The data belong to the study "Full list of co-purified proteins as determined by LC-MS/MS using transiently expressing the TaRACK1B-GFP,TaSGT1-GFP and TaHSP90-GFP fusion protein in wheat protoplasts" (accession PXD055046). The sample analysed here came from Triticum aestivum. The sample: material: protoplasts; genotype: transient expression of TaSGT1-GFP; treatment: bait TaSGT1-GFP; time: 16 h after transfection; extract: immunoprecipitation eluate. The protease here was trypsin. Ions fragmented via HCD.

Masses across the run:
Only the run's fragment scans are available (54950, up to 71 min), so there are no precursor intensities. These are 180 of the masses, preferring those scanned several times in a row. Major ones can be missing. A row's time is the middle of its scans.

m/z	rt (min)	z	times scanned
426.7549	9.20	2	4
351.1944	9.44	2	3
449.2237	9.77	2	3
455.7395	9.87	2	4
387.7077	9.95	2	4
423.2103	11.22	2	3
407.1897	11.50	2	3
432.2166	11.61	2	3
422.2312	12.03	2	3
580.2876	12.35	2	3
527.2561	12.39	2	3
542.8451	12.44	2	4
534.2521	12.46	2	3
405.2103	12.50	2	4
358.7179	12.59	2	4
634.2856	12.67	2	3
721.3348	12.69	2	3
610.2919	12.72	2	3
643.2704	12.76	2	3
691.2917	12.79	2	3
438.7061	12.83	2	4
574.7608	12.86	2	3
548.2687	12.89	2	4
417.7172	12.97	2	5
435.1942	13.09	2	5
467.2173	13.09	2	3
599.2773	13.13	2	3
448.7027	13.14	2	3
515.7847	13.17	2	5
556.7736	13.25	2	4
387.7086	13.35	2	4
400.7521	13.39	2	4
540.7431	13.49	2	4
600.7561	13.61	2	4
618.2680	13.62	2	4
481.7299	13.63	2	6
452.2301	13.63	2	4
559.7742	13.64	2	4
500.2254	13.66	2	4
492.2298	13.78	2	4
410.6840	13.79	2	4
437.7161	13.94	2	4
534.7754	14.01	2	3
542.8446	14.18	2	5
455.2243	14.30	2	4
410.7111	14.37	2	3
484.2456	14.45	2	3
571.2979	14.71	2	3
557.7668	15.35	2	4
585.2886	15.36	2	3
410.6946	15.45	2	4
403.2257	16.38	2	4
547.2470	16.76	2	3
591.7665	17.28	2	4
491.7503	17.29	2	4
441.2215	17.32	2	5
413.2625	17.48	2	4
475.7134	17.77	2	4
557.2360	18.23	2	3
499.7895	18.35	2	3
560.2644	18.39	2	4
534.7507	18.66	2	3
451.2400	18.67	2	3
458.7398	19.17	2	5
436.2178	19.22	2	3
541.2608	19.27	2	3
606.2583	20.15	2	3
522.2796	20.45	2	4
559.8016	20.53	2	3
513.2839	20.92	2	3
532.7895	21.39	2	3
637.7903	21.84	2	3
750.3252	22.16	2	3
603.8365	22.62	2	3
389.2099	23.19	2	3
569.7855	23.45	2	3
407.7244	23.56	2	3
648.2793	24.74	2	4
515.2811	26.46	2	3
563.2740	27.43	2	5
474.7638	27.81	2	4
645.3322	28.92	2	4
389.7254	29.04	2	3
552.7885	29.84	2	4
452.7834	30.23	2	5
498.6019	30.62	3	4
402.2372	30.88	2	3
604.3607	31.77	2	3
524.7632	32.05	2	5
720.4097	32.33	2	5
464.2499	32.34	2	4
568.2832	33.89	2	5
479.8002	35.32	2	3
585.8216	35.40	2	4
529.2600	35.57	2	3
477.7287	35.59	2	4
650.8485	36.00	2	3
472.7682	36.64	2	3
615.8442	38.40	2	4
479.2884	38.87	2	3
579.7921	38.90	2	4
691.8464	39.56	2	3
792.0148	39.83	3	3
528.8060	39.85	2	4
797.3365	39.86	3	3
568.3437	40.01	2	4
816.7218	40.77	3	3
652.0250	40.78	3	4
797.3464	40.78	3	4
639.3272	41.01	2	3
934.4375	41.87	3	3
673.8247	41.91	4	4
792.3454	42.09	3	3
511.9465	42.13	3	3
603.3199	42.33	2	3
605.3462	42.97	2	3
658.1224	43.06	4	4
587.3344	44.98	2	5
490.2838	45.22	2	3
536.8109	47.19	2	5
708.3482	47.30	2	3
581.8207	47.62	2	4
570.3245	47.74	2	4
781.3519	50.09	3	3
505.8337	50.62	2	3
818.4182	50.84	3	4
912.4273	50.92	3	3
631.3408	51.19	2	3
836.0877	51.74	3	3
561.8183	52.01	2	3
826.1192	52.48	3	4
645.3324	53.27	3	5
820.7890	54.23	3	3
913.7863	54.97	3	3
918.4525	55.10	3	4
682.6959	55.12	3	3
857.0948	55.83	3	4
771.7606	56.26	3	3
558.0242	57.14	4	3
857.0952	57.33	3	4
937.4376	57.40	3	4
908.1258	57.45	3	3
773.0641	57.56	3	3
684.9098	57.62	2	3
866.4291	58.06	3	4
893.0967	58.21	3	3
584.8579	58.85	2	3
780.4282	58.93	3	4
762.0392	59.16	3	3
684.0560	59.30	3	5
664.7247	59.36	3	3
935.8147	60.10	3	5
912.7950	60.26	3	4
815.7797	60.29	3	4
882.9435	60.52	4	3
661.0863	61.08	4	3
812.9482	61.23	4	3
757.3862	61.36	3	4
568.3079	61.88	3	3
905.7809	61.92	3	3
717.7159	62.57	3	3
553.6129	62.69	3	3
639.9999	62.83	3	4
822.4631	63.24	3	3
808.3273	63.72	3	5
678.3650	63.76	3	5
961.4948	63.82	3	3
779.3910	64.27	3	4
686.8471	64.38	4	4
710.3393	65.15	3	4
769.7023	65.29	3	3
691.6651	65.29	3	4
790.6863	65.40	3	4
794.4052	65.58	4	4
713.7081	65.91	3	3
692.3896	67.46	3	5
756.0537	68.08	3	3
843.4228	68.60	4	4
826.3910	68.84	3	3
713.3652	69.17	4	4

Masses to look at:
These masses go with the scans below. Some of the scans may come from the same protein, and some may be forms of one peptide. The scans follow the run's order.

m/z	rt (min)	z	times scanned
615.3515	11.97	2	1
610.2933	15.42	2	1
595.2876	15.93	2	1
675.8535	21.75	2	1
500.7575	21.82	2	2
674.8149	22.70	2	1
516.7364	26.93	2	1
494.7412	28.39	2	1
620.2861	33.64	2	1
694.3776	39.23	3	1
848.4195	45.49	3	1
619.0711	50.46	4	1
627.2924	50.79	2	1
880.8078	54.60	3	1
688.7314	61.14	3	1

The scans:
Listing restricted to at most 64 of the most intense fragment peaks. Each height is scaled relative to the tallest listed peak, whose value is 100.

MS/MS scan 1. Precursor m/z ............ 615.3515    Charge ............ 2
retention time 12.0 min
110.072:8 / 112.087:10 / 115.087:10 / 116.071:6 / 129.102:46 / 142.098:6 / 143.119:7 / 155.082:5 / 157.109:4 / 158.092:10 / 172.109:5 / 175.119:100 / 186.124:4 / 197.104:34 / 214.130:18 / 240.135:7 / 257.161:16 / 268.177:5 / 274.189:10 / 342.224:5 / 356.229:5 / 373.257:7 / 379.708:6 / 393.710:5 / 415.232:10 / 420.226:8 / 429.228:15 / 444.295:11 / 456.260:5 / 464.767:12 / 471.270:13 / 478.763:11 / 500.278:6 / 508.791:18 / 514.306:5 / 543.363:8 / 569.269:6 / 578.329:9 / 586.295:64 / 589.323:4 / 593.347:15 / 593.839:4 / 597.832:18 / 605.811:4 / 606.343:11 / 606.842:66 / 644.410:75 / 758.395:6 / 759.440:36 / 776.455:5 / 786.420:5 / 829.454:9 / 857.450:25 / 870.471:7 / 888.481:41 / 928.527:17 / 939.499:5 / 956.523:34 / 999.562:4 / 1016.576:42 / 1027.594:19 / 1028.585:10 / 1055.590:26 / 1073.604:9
Fragment annotation: y1 175.12 | y2 274.19 | y3 373.26 | y4 444.30 | y5 543.36 | y6 644.41 | y7 759.44 | y8 888.48 | y9 1016.58 | y9^2 508.79 | b2 214.13 | b3 342.22 | b4 471.27 | b5 586.30 | b7 786.42 | b7^2 393.71 | b8 857.45 | b8^2 429.23 | b9 956.52 | b9^2 478.76 | b10 1055.59 | y1-H2O 157.11 | y1-NH3 158.09 | y2-NH3 257.16 | y3-NH3 356.23 | y8-H2O 870.47 | y9-NH3^2 500.28 | y10-NH3^2 578.33 | b2-NH3 197.10 | b5-NH3 569.27 | b8-H2O^2 420.23 | b9-NH3 939.50 | a8 829.45 | a9 928.53 | a10 1027.59 | prec-H2O^2 606.34 | prec-NH3^2 606.84 | immonium R-NH3 112.09
Candidates, best first: {"GRKEDTVAVVR": "99%"}

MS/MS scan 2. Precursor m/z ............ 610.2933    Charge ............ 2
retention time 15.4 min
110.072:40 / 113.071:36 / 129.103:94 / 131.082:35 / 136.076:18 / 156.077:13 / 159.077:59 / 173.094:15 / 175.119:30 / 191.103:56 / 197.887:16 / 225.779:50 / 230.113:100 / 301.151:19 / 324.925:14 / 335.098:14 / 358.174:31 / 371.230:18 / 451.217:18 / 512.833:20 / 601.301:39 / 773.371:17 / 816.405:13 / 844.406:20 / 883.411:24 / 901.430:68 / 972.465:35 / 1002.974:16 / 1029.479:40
Fragment annotation: y2 191.10 | b3 371.23 | b7 773.37 | b8 844.41 | b9 901.43 | b9^2 451.22 | b10 972.47 | b11 1029.48 | y2-H2O 173.09 | y3-H2O 230.11 | y4-H2O 301.15 | y5-H2O 358.17 | b9-H2O 883.41 | int(GT-CO) 131.08 | int(GT) 159.08
Candidates, best first: {"KLEEESGAGAGTA": "99%"}

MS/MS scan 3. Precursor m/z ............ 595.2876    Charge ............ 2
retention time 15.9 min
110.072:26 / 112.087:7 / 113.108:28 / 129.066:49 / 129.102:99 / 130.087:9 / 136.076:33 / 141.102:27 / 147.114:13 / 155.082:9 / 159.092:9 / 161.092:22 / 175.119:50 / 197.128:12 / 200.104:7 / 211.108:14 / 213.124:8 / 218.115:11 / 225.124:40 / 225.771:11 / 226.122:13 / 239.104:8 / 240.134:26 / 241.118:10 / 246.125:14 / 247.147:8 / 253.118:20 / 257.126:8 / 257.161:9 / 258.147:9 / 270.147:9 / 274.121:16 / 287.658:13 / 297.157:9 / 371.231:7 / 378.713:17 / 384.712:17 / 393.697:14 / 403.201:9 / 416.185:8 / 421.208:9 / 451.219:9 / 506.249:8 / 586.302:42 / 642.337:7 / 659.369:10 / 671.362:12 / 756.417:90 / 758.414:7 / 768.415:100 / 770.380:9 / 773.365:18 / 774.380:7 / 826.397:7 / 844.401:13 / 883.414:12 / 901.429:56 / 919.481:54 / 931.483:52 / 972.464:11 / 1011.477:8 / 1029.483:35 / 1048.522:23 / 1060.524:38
Fragment annotation: y2 161.09 | y3 218.12 | b3 371.23 | b7 773.37 | b8 844.40 | b9 901.43 | b9^2 451.22 | b10 972.46 | b11 1029.48 | y3-H2O 200.10 | b8-H2O 826.40 | b9-H2O 883.41 | b11-H2O 1011.48 | b11-H2O^2 506.25
Candidates, best first: {"KLEEESGAGAGAA": "98%"}

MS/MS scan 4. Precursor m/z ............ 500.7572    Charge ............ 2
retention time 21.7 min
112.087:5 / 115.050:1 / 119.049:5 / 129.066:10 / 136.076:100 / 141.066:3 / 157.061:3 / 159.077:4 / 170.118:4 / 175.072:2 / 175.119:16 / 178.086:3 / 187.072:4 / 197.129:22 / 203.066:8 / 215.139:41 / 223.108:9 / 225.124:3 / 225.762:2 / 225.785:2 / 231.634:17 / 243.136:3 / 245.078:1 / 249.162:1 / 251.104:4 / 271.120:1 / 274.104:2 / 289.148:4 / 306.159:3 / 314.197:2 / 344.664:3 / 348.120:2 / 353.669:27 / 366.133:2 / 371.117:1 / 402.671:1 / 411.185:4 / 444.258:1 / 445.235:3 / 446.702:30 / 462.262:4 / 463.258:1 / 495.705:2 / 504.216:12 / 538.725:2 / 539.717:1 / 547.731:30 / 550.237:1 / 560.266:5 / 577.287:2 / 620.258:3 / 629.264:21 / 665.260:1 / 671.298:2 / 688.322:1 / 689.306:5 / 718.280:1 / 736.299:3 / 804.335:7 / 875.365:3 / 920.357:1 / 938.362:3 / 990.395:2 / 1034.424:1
Fragment annotation: no assignments
Candidates, best first: no reliable match

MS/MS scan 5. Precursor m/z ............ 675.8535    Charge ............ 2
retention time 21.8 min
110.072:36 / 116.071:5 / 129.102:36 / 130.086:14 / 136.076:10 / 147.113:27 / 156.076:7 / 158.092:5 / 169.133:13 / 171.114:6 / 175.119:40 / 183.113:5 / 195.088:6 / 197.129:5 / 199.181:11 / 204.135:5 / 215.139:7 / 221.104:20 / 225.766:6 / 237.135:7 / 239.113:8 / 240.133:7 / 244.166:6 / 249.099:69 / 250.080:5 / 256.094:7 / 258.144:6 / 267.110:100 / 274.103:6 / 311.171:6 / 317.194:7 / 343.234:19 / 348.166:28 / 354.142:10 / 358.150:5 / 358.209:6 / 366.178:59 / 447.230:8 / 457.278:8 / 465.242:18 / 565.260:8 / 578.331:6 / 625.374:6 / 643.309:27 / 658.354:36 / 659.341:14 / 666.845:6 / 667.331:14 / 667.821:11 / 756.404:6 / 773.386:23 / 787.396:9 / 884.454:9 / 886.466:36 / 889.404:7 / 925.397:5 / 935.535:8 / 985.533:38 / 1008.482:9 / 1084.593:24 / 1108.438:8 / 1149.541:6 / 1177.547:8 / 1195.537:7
Fragment annotation: y1 147.11 | y3 343.23 | y4 457.28 | y7 658.35 | y8 773.39 | y9 886.47 | y10 985.53 | b2 267.11 | b3 366.18 | b4 465.24 | b5 578.33 | b10 1008.48 | y1-H2O 129.10 | y1-NH3 130.09 | b2-H2O 249.10 | b3-H2O 348.17 | a2 239.11 | prec-H2O^2 666.85 | int(PV-CO) 169.13 | int(PV) 197.13 | int(HV) 237.14 | int(NPV) 311.17 | immonium H 110.07
Candidates, best first: {"EHVVLDGSGNPVK": "99%"}

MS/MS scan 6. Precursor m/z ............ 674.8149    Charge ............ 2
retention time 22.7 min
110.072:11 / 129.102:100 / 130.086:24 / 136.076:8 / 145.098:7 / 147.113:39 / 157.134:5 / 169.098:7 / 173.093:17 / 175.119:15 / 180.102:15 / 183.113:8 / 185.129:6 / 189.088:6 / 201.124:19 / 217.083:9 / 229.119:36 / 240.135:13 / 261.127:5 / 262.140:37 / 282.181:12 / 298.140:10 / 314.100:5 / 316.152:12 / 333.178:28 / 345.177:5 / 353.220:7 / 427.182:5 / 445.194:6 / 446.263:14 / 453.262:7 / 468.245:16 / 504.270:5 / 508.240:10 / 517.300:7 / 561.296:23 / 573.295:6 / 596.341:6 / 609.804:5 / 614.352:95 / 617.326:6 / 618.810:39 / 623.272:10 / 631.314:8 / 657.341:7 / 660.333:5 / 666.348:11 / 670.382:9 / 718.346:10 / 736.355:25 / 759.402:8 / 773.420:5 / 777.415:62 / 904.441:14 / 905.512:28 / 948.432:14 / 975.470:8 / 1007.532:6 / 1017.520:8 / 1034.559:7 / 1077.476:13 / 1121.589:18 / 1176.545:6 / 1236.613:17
Fragment annotation: y1 175.12 | y5 617.33 | y8 948.43 | y9 1077.48 | y10 1176.55 | b2 173.09 | a2 145.10
Candidates, best first: {"TAVESEDEELAR": "90%"}

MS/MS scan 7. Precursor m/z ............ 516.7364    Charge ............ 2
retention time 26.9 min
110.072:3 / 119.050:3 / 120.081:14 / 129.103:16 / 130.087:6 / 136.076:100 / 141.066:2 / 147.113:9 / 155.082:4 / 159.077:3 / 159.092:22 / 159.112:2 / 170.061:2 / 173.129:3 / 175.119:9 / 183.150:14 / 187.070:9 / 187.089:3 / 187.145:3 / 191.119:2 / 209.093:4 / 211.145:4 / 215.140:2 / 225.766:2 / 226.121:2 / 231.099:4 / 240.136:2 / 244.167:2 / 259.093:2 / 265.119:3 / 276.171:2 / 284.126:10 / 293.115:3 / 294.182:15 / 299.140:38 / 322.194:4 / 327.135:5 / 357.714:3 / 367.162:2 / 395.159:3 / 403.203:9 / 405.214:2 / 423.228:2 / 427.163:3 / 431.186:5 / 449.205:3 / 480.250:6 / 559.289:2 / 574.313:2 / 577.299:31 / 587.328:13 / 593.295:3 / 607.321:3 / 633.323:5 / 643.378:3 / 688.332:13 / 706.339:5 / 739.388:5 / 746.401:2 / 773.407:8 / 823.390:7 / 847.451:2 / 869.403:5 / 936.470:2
Fragment annotation: y1 147.11 | y2 294.18 | y3 423.23 | y4 480.25 | y5 577.30 | y6 706.34 | y7 869.40 | b2 327.14 | y1-H2O 129.10 | y1-NH3 130.09 | y2-H2O 276.17 | y3-H2O 405.21 | y5-H2O 559.29 | y6-H2O 688.33 | a2 299.14 | int(PG) 155.08 | int(GE-CO) 159.08 | int(GE) 187.07 | int(YE-CO) 265.12 | int(EPG) 284.13 | int(YE) 293.12 | immonium F 120.08 | immonium Y 136.08
Candidates, best first: {"YYEPGEFK": "99%"}

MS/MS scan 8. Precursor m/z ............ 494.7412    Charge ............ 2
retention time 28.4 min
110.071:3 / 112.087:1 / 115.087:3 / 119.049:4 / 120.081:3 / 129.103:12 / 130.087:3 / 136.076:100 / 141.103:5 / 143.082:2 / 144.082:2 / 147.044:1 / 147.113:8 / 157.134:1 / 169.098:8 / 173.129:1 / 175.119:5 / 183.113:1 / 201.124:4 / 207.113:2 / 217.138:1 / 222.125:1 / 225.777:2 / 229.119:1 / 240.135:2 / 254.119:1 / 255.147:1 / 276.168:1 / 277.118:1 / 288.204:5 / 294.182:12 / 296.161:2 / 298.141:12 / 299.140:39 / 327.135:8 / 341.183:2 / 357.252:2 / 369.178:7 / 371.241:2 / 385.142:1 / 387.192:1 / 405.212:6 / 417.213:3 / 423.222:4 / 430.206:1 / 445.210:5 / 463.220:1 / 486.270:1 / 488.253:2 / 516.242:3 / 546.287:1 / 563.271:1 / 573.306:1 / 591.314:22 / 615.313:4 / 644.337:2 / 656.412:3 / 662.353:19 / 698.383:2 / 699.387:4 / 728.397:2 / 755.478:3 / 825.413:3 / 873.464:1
Fragment annotation: y1 147.11 | y2 294.18 | y3 423.22 | y5 591.31 | y5^2 296.16 | y6 662.35 | y7 825.41 | b2 327.14 | y1-H2O 129.10 | y1-NH3 130.09 | y3-H2O 405.21 | y5-H2O 573.31 | y6-H2O 644.34 | a2 299.14 | int(AP-CO) 141.10 | int(AP) 169.10 | int(APA) 240.14 | int(EF) 277.12 | int(PAE) 298.14 | int(APAE) 369.18 | int(PAEF) 445.21 | immonium F 120.08 | immonium Y 136.08
Candidates, best first: {"YYAPAEFK": "90%"}

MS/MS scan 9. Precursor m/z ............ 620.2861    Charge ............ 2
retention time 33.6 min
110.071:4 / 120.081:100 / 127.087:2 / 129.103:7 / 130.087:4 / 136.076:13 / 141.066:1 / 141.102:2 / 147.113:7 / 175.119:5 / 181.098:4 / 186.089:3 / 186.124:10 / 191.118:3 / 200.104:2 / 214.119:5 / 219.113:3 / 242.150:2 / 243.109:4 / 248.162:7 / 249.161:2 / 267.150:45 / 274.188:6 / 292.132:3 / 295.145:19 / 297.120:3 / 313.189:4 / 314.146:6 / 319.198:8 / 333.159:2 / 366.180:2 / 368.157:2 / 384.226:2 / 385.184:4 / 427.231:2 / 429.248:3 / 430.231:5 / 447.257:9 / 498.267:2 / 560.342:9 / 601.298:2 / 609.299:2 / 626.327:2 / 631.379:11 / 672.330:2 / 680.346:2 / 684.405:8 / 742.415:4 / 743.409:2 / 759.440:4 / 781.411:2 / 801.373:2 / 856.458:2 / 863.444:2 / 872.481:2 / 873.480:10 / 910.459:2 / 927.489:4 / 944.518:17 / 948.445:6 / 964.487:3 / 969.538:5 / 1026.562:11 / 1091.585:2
Fragment annotation: y1 175.12 | y2 274.19 | y5 601.30 | y6 672.33 | y7 801.37 | y8 948.45 | b2 292.13 | immonium F 120.08 | immonium Y 136.08
Candidates, best first: {"YQFEAPDDVR": "99%"}
Another precursor seems to contribute: FFANQALQATK, 2+, precursor 619.83. Ions: y1 147.11 | y2 248.16 | b2 295.15 | y3 319.20 | b3 366.18 | y4 447.26 | y5 560.34 | y6 631.38 | y7 759.44 | y8 873.48 | y9 944.52 | y10 1091.59

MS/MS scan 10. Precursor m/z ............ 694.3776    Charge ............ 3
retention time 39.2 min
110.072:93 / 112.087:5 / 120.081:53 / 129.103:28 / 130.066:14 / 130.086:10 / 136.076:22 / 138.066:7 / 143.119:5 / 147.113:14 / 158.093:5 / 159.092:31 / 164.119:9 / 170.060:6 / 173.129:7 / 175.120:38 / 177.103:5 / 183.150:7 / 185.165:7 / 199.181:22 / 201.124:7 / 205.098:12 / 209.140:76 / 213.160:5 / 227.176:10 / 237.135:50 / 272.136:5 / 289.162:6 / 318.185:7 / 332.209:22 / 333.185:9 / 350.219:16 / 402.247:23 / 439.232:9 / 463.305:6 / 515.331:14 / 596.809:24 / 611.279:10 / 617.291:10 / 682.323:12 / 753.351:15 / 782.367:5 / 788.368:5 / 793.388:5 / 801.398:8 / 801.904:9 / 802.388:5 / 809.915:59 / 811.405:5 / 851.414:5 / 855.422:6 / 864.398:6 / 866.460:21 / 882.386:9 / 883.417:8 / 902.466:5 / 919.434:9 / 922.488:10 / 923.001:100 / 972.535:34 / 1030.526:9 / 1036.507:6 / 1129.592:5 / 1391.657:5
Fragment annotation: y1 175.12 | y3 333.19 | y9 1036.51 | y10^2 596.81 | y14^2 809.92 | y15^2 866.46 | y16^2 923.00 | y17^2 972.54 | b2 237.14 | b3 350.22 | b4 463.31 | y1-NH3 158.09 | y12-NH3 1391.66 | y14-NH3^2 801.40 | b3-H2O 332.21 | a2 209.14 | int(LS-CO) 173.13 | int(VL-CO) 185.17 | int(LL-CO) 199.18 | int(LS) 201.12 | int(VL) 213.16 | int(LL) 227.18 | int(DR) 272.14 | immonium H 110.07 | immonium R-NH3 112.09 | immonium Y 136.08 | y14-NH3^2 iso1 801.90
Candidates, best first: {"HVLLPITDRNPYLSEGTR": "90%"}

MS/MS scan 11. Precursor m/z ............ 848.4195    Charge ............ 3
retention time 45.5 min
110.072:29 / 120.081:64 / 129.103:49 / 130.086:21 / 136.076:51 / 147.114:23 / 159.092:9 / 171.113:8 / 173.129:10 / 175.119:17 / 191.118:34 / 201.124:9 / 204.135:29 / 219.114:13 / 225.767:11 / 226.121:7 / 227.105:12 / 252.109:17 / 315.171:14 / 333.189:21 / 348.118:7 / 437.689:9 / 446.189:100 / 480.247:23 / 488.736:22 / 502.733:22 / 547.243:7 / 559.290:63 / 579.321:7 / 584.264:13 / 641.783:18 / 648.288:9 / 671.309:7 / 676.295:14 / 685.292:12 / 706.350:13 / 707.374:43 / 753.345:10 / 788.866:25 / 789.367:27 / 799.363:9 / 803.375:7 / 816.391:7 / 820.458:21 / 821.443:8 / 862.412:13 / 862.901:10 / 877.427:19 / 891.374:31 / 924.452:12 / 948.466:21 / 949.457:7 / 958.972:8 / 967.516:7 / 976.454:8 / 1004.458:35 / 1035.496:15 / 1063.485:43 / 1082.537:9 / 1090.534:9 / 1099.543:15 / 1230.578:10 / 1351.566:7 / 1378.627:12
Fragment annotation: y1 147.11 | y2 204.14 | y4 480.25 | y5 579.32 | y7 707.37 | y8 820.46 | y9 967.52 | y10 1082.54 | b2 219.11 | b9^2 559.29 | b13^2 788.87 | b14^2 862.41 | y1-H2O 129.10 | y1-NH3 130.09 | y3-H2O 315.17 | y19-NH3^2 1090.53 | b9-H2O 1099.54 | a2 191.12 | immonium F 120.08 | b13^2 iso1 789.37
Candidates, best first: {"AFQKEERVEETNDFIGAVFEGK": "90%"}
Another precursor seems to contribute: NHSHATQDLYDSIDAGNFPEWK, 3+, precursor 849.05. Ions: b2 252.11 | b6 648.29 | y7 877.43 | b8 891.37 | y8 948.47 | b9 1004.46 | y9 1063.49 | y12 1378.63

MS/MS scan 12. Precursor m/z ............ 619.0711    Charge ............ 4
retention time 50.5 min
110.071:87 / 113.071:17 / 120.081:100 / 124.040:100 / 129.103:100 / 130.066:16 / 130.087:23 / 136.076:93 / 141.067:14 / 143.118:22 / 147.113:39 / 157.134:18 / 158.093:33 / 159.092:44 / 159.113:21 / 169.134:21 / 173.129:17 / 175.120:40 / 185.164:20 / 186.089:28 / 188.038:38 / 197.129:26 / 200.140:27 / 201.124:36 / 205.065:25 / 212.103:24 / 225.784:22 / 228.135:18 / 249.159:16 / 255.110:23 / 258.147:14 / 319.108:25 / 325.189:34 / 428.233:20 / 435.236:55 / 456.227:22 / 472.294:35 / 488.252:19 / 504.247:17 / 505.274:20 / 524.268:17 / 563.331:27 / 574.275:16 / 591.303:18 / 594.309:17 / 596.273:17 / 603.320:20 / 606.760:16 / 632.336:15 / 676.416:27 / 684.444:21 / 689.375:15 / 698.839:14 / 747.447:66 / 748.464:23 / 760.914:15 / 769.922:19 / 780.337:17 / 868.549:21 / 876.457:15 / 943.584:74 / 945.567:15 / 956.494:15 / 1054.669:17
Fragment annotation: y1 175.12 | y3 435.24 | y4 563.33 | y5 676.42 | y6 747.45 | y8^2 472.29 | y13^2 769.92 | b2 205.07 | b3 319.11 | y1-NH3 158.09 | y13-H2O^2 760.91 | b2-CH4SO 141.07 | b3-CH4SO 255.11 | int(VP-CO) 169.13 | int(NA) 186.09 | int(VP) 197.13 | immonium H 110.07 | immonium F 120.08 | immonium Y 136.08 | immonium W 159.09
Candidates, best first: {"GM[Oxidation]NAWLFVHTEEVPVALKPYR": "90%"}

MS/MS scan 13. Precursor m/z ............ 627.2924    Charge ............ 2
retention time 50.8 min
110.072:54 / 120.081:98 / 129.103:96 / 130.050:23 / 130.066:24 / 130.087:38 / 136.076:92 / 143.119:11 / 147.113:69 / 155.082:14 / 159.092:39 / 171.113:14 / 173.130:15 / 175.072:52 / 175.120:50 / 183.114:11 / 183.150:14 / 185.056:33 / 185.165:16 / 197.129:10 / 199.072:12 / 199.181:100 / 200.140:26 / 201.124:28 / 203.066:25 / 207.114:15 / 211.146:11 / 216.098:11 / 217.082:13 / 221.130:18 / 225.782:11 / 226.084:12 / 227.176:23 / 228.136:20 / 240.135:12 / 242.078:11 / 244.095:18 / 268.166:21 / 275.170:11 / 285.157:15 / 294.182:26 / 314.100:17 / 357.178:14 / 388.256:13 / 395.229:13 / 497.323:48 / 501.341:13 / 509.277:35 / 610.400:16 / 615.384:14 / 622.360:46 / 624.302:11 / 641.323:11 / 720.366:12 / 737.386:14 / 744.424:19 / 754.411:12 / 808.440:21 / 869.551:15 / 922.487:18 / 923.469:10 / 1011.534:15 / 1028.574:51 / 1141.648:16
Fragment annotation: y1 147.11 | y2 294.18 | y3 395.23 | y4 509.28 | y5 622.36 | y6 808.44 | y7 922.49 | b2 203.07 | y1-H2O 129.10 | y1-NH3 130.09 | b2-H2O 185.06 | b3-H2O 314.10 | a2 175.07 | immonium F 120.08 | immonium W 159.09
Candidates, best first: {"DSENWLNTFK": "99%"}

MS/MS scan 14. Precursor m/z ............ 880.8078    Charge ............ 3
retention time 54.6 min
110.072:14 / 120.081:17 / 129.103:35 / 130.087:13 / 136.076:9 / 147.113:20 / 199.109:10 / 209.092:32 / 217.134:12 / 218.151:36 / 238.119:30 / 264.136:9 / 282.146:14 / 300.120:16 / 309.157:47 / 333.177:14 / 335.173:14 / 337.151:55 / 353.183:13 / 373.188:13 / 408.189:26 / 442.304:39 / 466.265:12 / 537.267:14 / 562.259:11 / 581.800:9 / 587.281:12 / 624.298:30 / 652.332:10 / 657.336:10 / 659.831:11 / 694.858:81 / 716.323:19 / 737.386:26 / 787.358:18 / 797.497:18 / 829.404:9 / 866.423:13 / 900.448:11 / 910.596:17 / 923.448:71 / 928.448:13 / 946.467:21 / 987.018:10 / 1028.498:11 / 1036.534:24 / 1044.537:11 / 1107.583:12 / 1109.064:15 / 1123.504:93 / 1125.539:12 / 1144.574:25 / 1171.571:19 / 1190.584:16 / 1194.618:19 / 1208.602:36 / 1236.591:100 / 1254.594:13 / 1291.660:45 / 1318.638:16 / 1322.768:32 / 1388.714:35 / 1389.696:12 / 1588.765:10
Fragment annotation: y1 147.11 | y4 442.30 | y7 797.50 | y12 1322.77 | b5 657.34 | b8 946.47 | b10 1190.58 | b11 1318.64 | b11^2 659.83 | y1-H2O 129.10 | y1-NH3 130.09 | b8-H2O 928.45 | b10-NH3^2 587.28 | immonium H 110.07 | immonium F 120.08 | immonium Y 136.08
Candidates, best first: {"KYDLHSTTPFQPSDILNLQPVVK": "90%"}
Another precursor seems to contribute: EPGAAEDSIRDLPPSAIGELSGFDAK, 3+, precursor 881.44. Ions: y2 218.15 | y3 333.18 | y5 537.27 | y6 624.30 | y7 737.39 | y8 866.42 | y9 923.45 | y10 1036.53 | b12 1254.59 | y13 1291.66 | y14 1388.71

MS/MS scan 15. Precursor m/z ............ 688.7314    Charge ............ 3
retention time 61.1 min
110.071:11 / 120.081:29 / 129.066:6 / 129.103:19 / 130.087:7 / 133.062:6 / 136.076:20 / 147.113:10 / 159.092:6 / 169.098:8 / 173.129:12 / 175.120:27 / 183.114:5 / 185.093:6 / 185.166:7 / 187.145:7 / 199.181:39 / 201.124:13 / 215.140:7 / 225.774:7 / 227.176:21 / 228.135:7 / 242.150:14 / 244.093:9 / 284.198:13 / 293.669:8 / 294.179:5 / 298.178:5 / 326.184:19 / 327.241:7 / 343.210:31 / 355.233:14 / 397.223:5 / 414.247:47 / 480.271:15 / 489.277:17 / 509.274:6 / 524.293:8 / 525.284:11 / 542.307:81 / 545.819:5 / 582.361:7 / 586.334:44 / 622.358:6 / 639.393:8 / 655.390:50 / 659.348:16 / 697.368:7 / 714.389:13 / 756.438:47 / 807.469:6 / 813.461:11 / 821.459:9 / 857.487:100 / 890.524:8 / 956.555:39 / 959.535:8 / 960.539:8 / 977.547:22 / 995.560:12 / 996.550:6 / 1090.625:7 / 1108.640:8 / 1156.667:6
Fragment annotation: y1 175.12 | y3 343.21 | y4 414.25 | y5 542.31 | y6 655.39 | y7 756.44 | y8 857.49 | y9 956.56 | y11 1156.67 | b2 227.18 | b3 284.20 | b4 355.23 | b6 582.36 | b9 807.47 | b11 995.56 | b12 1108.64 | y3-NH3 326.18 | y4-NH3 397.22 | y5-NH3 525.28 | b7-NH3 622.36 | b11-H2O 977.55 | b12-H2O 1090.63 | a2 199.18 | a4 327.24 | int(GA) 129.07 | int(PA) 169.10 | int(SL-CO) 173.13 | int(SL-H2O) 183.11 | int(TL-CO) 187.15 | int(SL) 201.12 | int(TL) 215.14 | int(LN) 228.14 | int(LQ) 242.15
Candidates, best first: {"LLGALNGPATSLVTTLQAPAR": "99%"}

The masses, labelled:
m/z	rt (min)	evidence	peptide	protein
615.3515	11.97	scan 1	GRKEDTVAVVR	Large ribosomal subunit protein uL10c (A0A3B6ITQ9)
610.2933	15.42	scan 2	KLEEESGAGAGTA	Large ribosomal subunit protein uL10c (A0A3B6ITQ9)
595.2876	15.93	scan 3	KLEEESGAGAGAA	a variant or close relative of Large ribosomal subunit protein uL10c (A0A3B6ITQ9)
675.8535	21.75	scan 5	EHVVLDGSGNPVK	Clu domain-containing protein (A0A3B6PNW2)
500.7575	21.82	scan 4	unknown	-
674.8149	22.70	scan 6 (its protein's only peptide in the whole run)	TAVESEDEELAR	UBX domain-containing protein (A0A1D5UPJ9) (rests on one peptide)
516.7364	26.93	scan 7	YYEPGEFK	a variant or close relative of Large ribosomal subunit protein uL10c (A0A3B6ITQ9)
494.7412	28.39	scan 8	YYAPAEFK	Large ribosomal subunit protein uL10c (A0A3B6ITQ9)
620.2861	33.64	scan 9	YQFEAPDDVR	Clu domain-containing protein (A0A3B6PNW2)
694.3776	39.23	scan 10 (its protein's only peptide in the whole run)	HVLLPITDRNPYLSEGTR	UspA domain-containing protein (A0A9R1L1D2) (rests on one peptide)
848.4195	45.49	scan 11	AFQKEERVEETNDFIGAVFEGK	Large ribosomal subunit protein uL10c (A0A3B6ITQ9)
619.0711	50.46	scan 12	GM[Oxidation]NAWLFVHTEEVPVALKPYR	Large ribosomal subunit protein uL10c (A0A3B6ITQ9)
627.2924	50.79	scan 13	DSENWLNTFK	Clu domain-containing protein (A0A3B6PNW2)
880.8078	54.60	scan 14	KYDLHSTTPFQPSDILNLQPVVK	Clu domain-containing protein (A0A3B6PNW2)
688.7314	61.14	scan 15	LLGALNGPATSLVTTLQAPAR	Large ribosomal subunit protein uL10c (A0A3B6ITQ9)

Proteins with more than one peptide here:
- Scans 1, 2, 3, 7, 8, 11, 12 and 15: 8 peptides of Large ribosomal subunit protein uL10c (LOC123092508, A0A3B6ITQ9) or of its close relatives.
- Scans 5, 9, 13 and 14: 4 peptides of Clu domain-containing protein (LOC123138009, A0A3B6PNW2). These scans cover residues 613-625, 922-931, 955-977 and 1197-1206 of its 1371 residues.